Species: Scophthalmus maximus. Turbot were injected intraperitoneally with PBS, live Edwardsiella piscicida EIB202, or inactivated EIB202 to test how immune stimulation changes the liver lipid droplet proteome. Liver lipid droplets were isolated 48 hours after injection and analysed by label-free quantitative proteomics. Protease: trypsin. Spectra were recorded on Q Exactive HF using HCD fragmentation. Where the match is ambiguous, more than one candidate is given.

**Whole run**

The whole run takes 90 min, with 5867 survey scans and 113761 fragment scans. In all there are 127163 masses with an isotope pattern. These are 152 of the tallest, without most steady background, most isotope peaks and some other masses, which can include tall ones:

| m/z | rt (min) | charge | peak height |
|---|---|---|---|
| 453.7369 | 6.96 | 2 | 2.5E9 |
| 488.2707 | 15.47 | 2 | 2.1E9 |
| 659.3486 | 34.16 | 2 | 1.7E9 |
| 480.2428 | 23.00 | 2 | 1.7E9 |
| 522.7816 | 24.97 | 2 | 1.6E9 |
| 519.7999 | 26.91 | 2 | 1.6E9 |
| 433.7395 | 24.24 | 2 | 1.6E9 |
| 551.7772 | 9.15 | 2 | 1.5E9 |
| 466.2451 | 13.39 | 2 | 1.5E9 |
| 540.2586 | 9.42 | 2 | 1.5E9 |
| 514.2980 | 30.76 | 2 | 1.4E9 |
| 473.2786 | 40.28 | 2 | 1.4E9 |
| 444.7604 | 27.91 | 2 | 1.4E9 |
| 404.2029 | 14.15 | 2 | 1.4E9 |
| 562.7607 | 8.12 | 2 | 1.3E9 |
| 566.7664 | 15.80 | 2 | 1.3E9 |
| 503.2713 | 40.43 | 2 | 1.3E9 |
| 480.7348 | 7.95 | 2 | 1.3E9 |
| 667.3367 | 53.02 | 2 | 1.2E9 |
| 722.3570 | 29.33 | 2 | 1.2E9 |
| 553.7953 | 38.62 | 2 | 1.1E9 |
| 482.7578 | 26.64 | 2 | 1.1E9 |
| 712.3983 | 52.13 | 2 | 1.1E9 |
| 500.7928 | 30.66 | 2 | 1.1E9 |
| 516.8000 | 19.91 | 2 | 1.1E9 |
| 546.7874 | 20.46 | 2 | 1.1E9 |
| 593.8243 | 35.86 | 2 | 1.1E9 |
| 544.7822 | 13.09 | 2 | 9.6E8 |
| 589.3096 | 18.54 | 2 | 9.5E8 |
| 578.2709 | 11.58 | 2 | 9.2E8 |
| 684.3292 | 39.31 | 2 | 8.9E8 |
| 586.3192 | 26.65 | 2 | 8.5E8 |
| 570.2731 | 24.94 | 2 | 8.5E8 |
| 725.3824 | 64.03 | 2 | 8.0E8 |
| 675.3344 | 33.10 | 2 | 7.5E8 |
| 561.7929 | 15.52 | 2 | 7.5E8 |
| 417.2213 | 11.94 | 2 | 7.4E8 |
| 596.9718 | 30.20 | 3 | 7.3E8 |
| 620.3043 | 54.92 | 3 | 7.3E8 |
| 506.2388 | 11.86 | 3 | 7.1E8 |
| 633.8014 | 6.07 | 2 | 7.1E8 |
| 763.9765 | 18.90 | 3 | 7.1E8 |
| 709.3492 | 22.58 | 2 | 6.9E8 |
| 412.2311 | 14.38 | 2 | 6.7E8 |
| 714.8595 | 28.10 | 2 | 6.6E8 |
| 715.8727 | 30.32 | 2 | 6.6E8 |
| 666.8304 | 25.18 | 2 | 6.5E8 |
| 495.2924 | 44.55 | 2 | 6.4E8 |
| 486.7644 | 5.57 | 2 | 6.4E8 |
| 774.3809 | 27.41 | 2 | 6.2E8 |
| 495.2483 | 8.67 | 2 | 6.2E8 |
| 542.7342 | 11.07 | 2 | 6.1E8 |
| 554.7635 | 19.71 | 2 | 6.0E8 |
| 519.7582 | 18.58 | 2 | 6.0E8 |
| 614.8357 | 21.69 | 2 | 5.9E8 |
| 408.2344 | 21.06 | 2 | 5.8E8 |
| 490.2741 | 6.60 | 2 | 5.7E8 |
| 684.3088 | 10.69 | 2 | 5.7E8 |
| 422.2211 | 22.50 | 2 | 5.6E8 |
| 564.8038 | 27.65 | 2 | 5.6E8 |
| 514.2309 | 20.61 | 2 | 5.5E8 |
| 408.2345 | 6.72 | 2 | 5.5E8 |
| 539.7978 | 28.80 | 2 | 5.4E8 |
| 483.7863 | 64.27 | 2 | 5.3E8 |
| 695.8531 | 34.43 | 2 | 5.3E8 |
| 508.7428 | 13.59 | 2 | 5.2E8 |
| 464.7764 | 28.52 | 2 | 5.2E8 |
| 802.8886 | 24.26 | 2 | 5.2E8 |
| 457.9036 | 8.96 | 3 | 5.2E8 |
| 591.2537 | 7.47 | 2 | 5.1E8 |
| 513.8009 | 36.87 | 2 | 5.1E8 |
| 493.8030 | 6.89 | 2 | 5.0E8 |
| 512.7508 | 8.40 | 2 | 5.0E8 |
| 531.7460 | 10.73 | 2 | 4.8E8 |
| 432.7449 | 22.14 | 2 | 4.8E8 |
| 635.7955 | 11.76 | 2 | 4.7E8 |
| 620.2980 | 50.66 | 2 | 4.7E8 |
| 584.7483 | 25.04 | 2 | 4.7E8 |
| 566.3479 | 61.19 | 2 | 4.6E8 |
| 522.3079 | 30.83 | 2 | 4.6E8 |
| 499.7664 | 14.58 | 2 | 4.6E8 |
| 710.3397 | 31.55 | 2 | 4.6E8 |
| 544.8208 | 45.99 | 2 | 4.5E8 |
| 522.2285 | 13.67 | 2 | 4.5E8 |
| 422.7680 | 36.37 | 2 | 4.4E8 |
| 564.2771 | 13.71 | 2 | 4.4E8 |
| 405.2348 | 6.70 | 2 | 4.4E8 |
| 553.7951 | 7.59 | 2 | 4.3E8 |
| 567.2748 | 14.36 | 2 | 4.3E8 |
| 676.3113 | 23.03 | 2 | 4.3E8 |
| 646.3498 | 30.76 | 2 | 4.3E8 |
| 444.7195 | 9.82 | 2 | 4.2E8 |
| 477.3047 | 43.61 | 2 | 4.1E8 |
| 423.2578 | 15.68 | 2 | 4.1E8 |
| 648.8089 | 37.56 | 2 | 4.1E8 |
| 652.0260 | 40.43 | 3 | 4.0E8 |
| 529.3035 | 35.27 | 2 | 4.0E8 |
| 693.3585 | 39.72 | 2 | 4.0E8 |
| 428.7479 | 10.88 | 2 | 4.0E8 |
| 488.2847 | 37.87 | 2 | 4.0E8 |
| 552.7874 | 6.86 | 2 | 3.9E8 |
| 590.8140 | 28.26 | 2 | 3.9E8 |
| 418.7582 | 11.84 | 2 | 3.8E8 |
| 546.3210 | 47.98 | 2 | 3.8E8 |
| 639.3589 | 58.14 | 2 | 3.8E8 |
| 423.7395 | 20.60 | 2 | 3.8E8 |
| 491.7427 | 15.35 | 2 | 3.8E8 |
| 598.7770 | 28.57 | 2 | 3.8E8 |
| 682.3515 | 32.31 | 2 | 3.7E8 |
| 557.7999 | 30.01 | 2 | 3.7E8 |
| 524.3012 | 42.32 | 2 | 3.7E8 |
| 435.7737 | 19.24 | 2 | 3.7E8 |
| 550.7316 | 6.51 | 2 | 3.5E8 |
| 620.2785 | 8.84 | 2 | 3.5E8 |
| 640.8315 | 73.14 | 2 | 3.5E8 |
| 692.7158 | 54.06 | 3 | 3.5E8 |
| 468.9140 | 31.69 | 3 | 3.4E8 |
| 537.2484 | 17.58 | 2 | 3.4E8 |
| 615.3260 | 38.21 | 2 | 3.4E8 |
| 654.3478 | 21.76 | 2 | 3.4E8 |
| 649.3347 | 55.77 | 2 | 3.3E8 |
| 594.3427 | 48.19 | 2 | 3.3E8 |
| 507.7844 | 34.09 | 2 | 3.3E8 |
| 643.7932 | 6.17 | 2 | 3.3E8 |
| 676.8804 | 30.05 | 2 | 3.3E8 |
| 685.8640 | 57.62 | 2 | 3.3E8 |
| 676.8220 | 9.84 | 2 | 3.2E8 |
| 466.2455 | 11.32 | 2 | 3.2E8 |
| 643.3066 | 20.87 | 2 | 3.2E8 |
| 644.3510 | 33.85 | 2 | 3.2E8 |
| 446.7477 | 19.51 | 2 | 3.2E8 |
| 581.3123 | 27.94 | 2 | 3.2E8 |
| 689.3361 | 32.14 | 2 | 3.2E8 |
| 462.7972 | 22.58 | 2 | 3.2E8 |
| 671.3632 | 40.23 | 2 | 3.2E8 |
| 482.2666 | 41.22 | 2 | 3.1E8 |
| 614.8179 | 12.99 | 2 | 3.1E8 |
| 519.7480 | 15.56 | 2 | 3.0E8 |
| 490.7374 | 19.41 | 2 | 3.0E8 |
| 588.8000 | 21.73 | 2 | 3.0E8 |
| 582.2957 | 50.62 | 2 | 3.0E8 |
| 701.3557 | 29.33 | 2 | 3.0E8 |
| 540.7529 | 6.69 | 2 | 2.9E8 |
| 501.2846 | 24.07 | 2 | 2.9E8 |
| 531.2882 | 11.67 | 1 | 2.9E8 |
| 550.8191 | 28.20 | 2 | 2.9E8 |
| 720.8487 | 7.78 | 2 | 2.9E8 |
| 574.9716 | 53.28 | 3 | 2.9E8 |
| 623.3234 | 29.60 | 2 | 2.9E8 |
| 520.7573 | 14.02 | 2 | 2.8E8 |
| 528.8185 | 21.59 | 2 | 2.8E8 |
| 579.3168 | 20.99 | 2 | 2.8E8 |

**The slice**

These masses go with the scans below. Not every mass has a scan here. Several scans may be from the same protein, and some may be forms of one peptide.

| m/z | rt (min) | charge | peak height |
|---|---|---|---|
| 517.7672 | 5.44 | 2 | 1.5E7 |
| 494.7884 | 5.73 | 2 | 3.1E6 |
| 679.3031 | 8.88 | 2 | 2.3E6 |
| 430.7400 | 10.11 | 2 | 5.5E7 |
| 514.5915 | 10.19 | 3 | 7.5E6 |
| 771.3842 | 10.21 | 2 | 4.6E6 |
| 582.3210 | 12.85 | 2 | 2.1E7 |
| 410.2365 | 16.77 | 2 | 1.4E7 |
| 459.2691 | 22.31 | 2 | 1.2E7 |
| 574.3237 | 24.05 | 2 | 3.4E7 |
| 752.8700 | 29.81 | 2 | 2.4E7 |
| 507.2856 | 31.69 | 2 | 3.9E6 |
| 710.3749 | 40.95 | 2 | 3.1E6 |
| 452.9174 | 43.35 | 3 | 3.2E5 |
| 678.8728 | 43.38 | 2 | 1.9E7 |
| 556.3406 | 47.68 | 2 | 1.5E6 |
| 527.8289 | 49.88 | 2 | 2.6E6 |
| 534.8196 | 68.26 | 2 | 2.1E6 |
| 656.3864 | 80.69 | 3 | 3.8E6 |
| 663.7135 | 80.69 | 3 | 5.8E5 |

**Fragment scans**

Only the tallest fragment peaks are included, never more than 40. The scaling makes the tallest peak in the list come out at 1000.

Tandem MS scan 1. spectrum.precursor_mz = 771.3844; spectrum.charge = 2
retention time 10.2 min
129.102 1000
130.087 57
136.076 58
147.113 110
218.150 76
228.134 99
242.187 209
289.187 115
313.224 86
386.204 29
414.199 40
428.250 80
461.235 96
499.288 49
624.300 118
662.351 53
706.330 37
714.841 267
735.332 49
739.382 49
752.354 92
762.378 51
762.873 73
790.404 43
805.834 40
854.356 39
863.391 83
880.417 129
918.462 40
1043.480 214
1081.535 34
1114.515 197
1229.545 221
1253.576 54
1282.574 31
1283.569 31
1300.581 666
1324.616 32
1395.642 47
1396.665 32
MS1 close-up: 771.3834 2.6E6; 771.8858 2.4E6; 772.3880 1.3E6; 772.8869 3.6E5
What each peak is:
147.113	y1
218.150	y2
289.187	y3
461.235	y5
624.300	y6
752.354	y7
880.417	y8
1043.480	y9
1114.515	y10
1229.545	y11
1300.581	y12
714.841	y13^2
242.187	b2
313.224	b3
428.250	b4
499.288	b5
662.351	b6
790.404	b7
918.462	b8
1081.535	b9
1253.576	b11
1324.616	b12
1395.642	b13
129.102	y1-H2O
130.087	y1-NH3
386.204	y4-H2O
735.332	y7-NH3
863.391	y8-NH3
1282.574	y12-H2O
706.330	y13-NH3^2
762.378	p-H2O^2
762.873	p-NH3^2
136.076	immonium Y
1283.569	y12-H2O isotope
Hits:
#1 LKADAYQQYGDAAK (confidence 99%)

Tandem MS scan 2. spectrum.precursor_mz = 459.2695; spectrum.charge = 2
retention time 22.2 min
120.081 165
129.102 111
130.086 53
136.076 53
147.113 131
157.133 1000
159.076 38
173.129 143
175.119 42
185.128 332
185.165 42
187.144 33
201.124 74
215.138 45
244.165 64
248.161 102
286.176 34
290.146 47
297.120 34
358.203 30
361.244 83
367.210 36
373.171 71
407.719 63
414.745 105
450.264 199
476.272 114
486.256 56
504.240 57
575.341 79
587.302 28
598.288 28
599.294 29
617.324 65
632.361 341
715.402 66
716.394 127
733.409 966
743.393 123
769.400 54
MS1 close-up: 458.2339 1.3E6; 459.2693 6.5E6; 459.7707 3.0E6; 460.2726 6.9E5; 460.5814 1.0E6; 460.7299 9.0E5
What each peak is:
147.113	y1
248.161	y2
361.244	y3
476.272	y4
575.341	y5
632.361	y6
733.409	y7
367.210	y7^2
185.128	b2
286.176	b3
129.102	y1-H2O
130.086	y1-NH3
715.402	y7-H2O
358.203	y7-H2O^2
414.745	y8-H2O^2
157.133	a2
450.264	p-H2O^2
159.076	int. TG
187.144	int. LT-CO
215.138	int. LT
373.171	int. TGVD
Hits:
#1 ALTGVDLTK (confidence 99%)

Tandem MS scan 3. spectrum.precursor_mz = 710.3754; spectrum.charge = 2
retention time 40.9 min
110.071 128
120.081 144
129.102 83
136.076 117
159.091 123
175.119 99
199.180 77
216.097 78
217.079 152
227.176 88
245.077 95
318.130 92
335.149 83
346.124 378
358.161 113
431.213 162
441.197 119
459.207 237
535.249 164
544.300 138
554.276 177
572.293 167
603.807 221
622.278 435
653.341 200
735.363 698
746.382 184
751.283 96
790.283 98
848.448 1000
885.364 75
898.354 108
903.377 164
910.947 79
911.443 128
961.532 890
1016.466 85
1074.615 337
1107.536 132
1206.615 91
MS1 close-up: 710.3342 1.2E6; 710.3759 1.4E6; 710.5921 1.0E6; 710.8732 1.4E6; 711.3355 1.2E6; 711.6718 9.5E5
What each peak is:
175.119	y1
535.249	y5
622.278	y6
735.363	y7
848.448	y8
961.532	y9
1074.615	y10
217.079	b2
346.124	b3
459.207	b4
572.293	b5
441.197	b4-H2O
318.130	a3
431.213	a4
544.300	a5
199.180	int. II-CO
227.176	int. II
245.077	int. N(+0.98)E
358.161	int. N(+0.98)EI
Hits:
#1 TN(+0.98)EIIILSGESSR (confidence 90%)

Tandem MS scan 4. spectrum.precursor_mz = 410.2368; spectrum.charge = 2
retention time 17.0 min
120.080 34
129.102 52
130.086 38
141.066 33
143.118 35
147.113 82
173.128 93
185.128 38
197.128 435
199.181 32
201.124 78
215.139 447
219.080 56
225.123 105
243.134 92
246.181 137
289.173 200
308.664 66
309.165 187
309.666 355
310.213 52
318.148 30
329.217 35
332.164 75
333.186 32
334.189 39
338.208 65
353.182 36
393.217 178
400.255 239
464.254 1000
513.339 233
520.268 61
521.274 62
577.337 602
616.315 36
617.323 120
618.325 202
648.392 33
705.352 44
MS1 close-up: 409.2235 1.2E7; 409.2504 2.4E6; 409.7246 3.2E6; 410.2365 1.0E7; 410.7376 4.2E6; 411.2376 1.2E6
What each peak is:
147.113	y1
246.181	y2
393.217	y3
464.254	y4
577.337	y5
289.173	y5^2
243.134	b2
129.102	y1-H2O
130.086	y1-NH3
329.217	y3-CH4SO
400.255	y4-CH4SO
513.339	y5-CH4SO
225.123	b2-H2O
338.208	b3-H2O
215.139	a2
185.128	int. IA
219.080	int. AM(+15.99)
318.148	int. AM(+15.99)V
332.164	int. IAM(+15.99)
Hits:
#1 ELIAM(+15.99)VK (confidence 95%)

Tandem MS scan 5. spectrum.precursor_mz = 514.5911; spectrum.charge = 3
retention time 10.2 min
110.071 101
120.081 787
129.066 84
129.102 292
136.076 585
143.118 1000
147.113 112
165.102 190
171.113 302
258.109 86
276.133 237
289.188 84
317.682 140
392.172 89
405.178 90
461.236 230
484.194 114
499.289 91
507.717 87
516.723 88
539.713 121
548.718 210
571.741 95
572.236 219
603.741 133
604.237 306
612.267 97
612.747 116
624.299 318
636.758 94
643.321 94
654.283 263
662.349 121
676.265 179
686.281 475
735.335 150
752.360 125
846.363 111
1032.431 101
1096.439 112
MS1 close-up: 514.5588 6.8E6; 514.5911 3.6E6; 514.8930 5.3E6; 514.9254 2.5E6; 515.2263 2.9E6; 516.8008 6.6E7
Same neutral mass as scan 1, at another charge and at about the same time. Recurring here: scan 1's b5, b6, y1, y3, y5, y6 and y7.
What each peak is:
147.113	y1
289.188	y3
461.236	y5
624.299	y6
752.360	y7
499.289	b5
662.349	b6
129.102	y1-H2O
735.335	y7-NH3
258.109	int. ADA
136.076	immonium Y
Hits:
#1 LKADAYQQYGDAAK (confidence 99%)

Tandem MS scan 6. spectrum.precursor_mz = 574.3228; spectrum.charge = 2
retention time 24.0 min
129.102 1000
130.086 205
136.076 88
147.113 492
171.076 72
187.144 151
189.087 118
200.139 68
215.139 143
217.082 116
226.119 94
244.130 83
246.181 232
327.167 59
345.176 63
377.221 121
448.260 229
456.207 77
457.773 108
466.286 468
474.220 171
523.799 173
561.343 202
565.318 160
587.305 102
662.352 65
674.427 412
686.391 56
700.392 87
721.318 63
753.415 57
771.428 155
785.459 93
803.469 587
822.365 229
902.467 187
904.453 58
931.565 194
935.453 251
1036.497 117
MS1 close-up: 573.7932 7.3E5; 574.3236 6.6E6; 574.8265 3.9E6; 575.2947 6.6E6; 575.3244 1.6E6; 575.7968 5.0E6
What each peak is:
147.113	y1
246.181	y2
377.221	y3
448.260	y4
561.343	y5
674.427	y6
803.469	y7
931.565	y8
466.286	y8^2
523.799	y9^2
217.082	b2
345.176	b3
474.220	b4
587.305	b5
700.392	b6
771.428	b7
902.467	b8
129.102	y1-H2O
130.086	y1-NH3
785.459	y7-H2O
457.773	y8-NH3^2
327.167	b3-H2O
456.207	b4-H2O
753.415	b7-H2O
189.087	a2
565.318	p-H2O^2
244.130	int. DK
Hits:
#1 TDKELIAMVK (confidence 99%)
Looks chimeric with: ITITDC(+57.02)GELK [z=2] - b2 215.139, y6 721.318, y7 822.365, y8 935.453, y9 1036.497

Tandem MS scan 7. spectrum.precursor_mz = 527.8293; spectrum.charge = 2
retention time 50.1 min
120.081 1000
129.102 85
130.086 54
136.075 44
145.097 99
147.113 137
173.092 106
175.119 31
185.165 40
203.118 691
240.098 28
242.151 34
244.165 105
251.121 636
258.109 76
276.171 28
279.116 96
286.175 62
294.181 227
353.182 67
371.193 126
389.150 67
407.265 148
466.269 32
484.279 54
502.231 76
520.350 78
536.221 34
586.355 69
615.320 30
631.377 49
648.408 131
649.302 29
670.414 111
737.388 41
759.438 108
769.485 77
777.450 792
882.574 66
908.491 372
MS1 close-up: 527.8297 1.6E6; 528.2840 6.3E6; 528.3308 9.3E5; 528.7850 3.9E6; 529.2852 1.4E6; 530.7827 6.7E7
What each peak is:
147.113	y1
244.165	y2
670.414	y6
769.485	y7
882.574	y8
173.092	b2
286.175	b3
129.102	y1-H2O
130.086	y1-NH3
145.097	a2
Hits:
#1 TALVLEALPK (confidence 90%)

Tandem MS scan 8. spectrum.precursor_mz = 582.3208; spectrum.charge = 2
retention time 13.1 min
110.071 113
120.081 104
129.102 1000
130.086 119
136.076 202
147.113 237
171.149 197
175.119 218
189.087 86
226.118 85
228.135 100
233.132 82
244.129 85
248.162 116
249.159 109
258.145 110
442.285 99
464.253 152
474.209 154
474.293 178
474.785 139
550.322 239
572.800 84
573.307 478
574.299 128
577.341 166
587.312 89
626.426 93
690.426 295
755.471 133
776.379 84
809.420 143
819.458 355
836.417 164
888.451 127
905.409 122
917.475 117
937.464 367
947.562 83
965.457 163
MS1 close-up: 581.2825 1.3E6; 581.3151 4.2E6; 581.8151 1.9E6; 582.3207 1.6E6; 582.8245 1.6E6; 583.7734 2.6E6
Compared with scan 6, this peptide measures about 16.00 Da heavier. The peaks in common include that scan's b5 and y1. Shifted by that mass: scan 6's y4 to 464.253, y5 to 577.341, y6 to 690.426, y7 to 819.458, y8 to 947.562.
What each peak is:
147.113	y1
464.253	y4
577.341	y5
690.426	y6
819.458	y7
947.562	y8
587.312	b5
129.102	y1-H2O
130.086	y1-NH3
626.426	y6-CH4SO
755.471	y7-CH4SO
189.087	a2
550.322	p-CH4SO^2
573.307	p-H2O^2
Hits:
#1 TDKELIAM(+15.99)VK (confidence 99%)

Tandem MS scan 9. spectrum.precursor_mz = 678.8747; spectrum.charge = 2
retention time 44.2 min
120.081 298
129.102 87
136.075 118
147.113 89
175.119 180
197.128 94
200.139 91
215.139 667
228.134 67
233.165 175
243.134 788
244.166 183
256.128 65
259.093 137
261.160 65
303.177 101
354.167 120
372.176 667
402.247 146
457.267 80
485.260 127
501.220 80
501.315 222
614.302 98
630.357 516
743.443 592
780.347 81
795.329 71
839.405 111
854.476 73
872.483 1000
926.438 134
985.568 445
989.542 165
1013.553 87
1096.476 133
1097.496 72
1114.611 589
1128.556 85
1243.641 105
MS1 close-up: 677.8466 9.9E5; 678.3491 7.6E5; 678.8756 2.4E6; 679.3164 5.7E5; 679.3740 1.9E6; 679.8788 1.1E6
What each peak is:
175.119	y1
303.177	y2
402.247	y3
501.315	y4
630.357	y5
743.443	y6
872.483	y7
985.568	y8
1114.611	y9
1243.641	y10
243.134	b2
372.176	b3
485.260	b4
614.302	b5
854.476	y7-H2O
354.167	b3-H2O
215.139	a2
457.267	a4
200.139	int. VQ-CO
228.134	int. VQ
259.093	int. EE
501.220	int. EEIE
Hits:
#1 LEEIEIEVVQR (confidence 99%)

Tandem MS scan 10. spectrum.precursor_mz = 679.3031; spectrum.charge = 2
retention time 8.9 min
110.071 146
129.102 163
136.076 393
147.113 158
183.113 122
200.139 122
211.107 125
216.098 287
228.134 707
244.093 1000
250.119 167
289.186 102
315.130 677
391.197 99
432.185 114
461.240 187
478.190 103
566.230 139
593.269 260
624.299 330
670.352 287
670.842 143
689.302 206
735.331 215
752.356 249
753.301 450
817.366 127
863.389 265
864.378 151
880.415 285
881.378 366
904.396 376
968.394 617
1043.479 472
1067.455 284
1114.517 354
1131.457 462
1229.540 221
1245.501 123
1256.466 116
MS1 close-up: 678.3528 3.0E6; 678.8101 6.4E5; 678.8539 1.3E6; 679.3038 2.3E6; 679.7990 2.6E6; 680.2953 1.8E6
Relative to scan 5, the neutral mass is about 184.16 Da lighter. Recurring here: scan 5's y1, y3, y6 and y7. Moved by the same mass: scan 5's b5 to 315.130 (b3 here), b6 to 478.190 (b4 here).
What each peak is:
147.113	y1
289.186	y3
624.299	y6
752.356	y7
880.415	y8
1043.479	y9
1114.517	y10
1229.540	y11
244.093	b2
315.130	b3
478.190	b4
129.102	y1-H2O
200.139	y2-H2O
735.331	y7-NH3
863.389	y8-NH3
216.098	a2
136.076	immonium Y
Hits:
#1 (+57.02)-ADAYQQYGDAAK (confidence 85%)

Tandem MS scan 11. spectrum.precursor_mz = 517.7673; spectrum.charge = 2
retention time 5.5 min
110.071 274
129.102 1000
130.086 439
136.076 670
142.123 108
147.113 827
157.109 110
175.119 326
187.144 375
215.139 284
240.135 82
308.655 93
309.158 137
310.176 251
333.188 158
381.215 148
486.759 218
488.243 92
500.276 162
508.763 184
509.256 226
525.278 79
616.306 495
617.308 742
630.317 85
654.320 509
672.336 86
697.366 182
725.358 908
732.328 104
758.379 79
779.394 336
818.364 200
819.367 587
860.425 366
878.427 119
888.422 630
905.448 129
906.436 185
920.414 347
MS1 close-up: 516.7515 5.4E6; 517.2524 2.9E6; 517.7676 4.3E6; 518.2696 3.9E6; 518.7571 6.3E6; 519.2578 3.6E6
What each peak is:
147.113	y1
310.176	y2
381.215	y3
878.427	y8
525.278	b5
654.320	b6
725.358	b7
888.422	b8
129.102	y1-H2O
130.086	y1-NH3
697.366	a7
860.425	a8
508.763	p-H2O^2
509.256	p-NH3^2
136.076	immonium Y
Hits:
#1 RPAEAEAYK (confidence 99%)

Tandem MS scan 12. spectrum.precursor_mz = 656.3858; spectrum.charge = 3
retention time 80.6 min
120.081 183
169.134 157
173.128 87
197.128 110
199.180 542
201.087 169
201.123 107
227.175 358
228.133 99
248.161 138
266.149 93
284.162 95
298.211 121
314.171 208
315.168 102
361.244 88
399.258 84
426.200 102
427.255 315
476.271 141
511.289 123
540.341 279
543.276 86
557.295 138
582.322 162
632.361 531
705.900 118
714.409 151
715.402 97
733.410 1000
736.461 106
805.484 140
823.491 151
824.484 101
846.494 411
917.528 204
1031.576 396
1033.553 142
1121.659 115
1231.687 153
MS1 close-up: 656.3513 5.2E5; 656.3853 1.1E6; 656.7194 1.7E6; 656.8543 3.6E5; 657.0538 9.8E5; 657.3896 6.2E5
Compared with scan 2, the neutral mass is about 1049.61 Da heavier. Shared peaks include scan 2's y2, y3, y4, y6 and y7.
What each peak is:
248.161	y2
361.244	y3
476.271	y4
632.361	y6
733.410	y7
846.494	y8
917.528	y9
1031.576	y10
1231.687	y12
714.409	y14^2
227.175	b2
298.211	b3
427.255	b4
540.341	b5
736.461	b7
823.491	b8
1121.659	b11
715.402	y7-H2O
705.900	y14-NH3^2
805.484	b8-H2O
199.180	a2
399.258	a4
169.134	int. PV-CO
173.128	int. SI-CO
197.128	int. PV
201.087	int. AE
201.123	int. SI
228.133	int. IN
266.149	int. PVS-H2O
284.162	int. PVS
314.171	int. LAE
315.168	int. SIN
511.289	int. PVSIN
582.322	int. PVSINA
Hits:
#1 LLAELPVSINALTGVDLTK (confidence 99%)

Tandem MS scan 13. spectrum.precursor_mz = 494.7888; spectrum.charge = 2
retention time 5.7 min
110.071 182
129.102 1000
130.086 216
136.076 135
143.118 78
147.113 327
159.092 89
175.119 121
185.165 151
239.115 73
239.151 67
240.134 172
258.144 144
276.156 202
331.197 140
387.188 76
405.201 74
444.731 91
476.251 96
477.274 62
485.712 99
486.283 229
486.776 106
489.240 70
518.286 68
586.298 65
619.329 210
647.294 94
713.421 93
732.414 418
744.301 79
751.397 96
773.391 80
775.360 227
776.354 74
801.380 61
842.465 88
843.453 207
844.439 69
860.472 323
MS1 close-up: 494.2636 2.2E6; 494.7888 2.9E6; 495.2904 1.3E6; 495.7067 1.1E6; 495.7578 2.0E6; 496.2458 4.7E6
What each peak is:
147.113	y1
276.156	y2
405.201	y3
518.286	y4
619.329	y5
732.414	y6
860.472	y7
713.421	b6
842.465	b7
129.102	y1-H2O
130.086	y1-NH3
258.144	y2-H2O
387.188	y3-H2O
843.453	y7-NH3
239.151	b2-H2O
240.134	b2-NH3
Hits:
#1 KQITIEEK (confidence 99%)

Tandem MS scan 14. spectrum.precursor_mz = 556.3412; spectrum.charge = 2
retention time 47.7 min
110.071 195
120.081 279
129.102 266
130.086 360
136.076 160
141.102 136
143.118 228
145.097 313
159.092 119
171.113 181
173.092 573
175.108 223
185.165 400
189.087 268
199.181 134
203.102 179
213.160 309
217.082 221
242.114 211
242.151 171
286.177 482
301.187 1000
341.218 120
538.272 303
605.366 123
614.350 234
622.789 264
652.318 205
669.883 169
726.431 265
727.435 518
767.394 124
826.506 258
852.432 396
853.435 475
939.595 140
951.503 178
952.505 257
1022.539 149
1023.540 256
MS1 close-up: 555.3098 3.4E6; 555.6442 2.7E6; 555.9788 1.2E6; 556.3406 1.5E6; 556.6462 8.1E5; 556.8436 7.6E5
What each peak is: none made
Hits: unassigned

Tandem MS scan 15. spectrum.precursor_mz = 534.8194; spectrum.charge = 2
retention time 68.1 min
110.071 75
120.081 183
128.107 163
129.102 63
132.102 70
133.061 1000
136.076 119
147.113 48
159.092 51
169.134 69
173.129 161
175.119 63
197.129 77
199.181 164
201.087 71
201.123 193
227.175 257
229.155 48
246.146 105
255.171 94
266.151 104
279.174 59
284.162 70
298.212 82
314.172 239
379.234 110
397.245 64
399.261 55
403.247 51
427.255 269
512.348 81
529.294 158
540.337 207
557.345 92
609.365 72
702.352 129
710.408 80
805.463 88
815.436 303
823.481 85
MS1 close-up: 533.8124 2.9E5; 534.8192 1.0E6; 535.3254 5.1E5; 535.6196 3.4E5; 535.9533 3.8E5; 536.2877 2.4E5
Against scan 12, this peptide measures about 898.51 Da lighter. Recurring here: that scan's b2, b3, b4, b5 and b8. Moved by the same mass: scan 12's y10 to 133.061 (y1 here).
What each peak is:
133.061	y1
246.146	y2
529.294	y5
227.175	b2
298.212	b3
427.255	b4
540.337	b5
823.481	b8
199.181	a2
399.261	a4
169.134	int. PV-CO
173.129	int. SI-CO
197.129	int. PV
201.087	int. AE
201.123	int. SI
266.151	int. PVS-H2O
284.162	int. PVS
314.172	int. LAE
397.245	int. LPVS
Hits:
#1 LLAELPVSIN (confidence 99%)

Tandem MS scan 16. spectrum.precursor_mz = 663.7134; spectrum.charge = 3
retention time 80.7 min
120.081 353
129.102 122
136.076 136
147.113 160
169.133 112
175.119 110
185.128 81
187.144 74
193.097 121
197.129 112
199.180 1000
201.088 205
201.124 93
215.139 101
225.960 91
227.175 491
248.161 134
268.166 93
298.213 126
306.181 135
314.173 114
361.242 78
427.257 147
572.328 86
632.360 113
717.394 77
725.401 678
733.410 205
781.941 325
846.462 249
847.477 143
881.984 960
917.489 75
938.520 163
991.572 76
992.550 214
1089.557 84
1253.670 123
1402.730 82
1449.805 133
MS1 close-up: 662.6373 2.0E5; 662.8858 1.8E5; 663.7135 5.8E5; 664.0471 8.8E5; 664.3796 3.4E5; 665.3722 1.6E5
What each peak is: none made
Hits: no confident match

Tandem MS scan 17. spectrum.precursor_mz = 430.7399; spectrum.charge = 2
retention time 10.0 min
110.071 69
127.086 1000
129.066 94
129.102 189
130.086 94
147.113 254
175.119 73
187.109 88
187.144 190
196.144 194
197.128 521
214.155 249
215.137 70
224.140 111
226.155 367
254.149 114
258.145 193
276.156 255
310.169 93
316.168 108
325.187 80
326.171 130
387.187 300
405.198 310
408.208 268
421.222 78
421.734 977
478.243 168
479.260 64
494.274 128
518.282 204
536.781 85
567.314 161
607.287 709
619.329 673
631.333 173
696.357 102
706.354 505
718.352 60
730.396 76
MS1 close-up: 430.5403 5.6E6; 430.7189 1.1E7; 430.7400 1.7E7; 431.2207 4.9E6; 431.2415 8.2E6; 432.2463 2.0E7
Relative to scan 13, the neutral mass is about 128.10 Da lighter. Recurring here: that scan's y1, y2, y3, y4 and y5.
What each peak is:
147.113	y1
276.156	y2
405.198	y3
518.282	y4
619.329	y5
310.169	y5^2
129.102	y1-H2O
130.086	y1-NH3
258.145	y2-H2O
387.187	y3-H2O
224.140	b2-H2O
325.187	b3-H2O
326.171	b3-NH3
567.314	b5-H2O
696.357	b6-H2O
214.155	a2
421.734	p-H2O^2
187.144	int. IT-CO
197.128	int. IT-H2O
215.137	int. IT
Hits:
#1 QITIEEK (confidence 95%)

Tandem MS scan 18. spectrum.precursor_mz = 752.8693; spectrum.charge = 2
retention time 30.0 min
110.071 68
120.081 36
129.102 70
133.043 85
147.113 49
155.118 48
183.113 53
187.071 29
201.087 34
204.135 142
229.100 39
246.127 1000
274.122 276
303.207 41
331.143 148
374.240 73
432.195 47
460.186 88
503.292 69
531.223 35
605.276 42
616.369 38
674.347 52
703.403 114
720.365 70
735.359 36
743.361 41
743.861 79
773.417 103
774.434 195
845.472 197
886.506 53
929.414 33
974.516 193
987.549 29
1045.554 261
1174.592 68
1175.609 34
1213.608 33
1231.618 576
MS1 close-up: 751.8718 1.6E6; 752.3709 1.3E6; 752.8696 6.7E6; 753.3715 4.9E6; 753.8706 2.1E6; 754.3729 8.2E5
What each peak is:
147.113	y1
204.135	y2
374.240	y4
616.369	y6
703.403	y7
774.434	y8
845.472	y9
974.516	y10
1045.554	y11
1174.592	y12
1231.618	y13
274.122	b2
331.143	b3
460.186	b4
531.223	b5
129.102	y1-H2O
1213.608	y13-H2O
133.043	a1
246.127	a2
743.861	p-H2O^2
187.071	int. GE
201.087	int. EA
Hits:
#1 C(+57.02)IGEAEAASIEAVGK (confidence 99%)

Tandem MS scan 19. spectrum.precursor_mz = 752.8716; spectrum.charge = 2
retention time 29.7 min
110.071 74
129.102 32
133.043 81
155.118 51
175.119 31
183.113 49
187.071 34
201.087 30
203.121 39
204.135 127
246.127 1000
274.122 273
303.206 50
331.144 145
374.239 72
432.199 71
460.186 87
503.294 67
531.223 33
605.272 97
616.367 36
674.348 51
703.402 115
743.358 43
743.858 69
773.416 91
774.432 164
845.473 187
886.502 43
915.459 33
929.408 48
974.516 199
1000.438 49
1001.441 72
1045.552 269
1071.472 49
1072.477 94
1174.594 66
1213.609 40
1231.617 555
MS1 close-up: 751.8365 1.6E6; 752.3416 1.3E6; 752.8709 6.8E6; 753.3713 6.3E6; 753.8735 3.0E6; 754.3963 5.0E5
The same precursor as scan 18 and at about the same time. Recurring here: that scan's y6, y7, y8, y9, y10, y11, y12 and y13.
What each peak is:
204.135	y2
303.206	y3
374.239	y4
616.367	y6
703.402	y7
774.432	y8
845.473	y9
974.516	y10
1045.552	y11
1174.594	y12
1231.617	y13
274.122	b2
331.144	b3
460.186	b4
531.223	b5
129.102	y1-H2O
1213.609	y13-H2O
133.043	a1
246.127	a2
743.858	p-H2O^2
187.071	int. GE
201.087	int. EA
Hits:
#1 C(+57.02)IGEAEAASIEAVGK (confidence 99%)

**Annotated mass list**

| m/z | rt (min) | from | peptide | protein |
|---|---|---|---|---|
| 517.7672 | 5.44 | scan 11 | RPAEAEAYK | FLOT2 |
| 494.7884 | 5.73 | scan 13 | KQITIEEK | FLOT2 |
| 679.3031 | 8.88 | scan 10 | (+57.02)-ADAYQQYGDAAK | FLOT2 |
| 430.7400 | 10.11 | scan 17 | QITIEEK | FLOT2 |
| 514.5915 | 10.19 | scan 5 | LKADAYQQYGDAAK | FLOT2 |
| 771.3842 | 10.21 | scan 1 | LKADAYQQYGDAAK | FLOT2 |
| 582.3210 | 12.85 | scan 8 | TDKELIAM(+15.99)VK | FLOT2 |
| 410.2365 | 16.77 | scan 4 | ELIAM(+15.99)VK | FLOT2 |
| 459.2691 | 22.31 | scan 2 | ALTGVDLTK | FLOT2 |
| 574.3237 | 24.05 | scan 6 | TDKELIAMVK | FLOT2 |
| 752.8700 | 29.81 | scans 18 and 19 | C(+57.02)IGEAEAASIEAVGK | FLOT2 |
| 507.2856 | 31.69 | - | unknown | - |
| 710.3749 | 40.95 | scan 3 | TN(+0.98)EIIILSGESSR | FLOT2 |
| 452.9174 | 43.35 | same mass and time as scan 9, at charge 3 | LEEIEIEVVQR | FLOT2 |
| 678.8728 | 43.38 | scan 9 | LEEIEIEVVQR | FLOT2 |
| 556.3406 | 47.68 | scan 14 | unknown | - |
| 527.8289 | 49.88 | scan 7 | TALVLEALPK | FLOT2 |
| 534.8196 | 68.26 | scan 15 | LLAELPVSIN | FLOT2 |
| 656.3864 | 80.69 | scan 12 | LLAELPVSINALTGVDLTK | FLOT2 |
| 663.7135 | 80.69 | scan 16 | unknown | - |

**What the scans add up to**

- Scans 1, 2, 3, 4, 5, 6, 7, 8, 9, 10, 11, 12, 13, 15, 17, 18 and 19: 14 peptides of Flotillin (FLOT2, A0A8D3DN53). These scans cover residues 301-311, 313-320, 325-343, 368-382, 390-413, 425-437 and 445-463 of its 466 residues.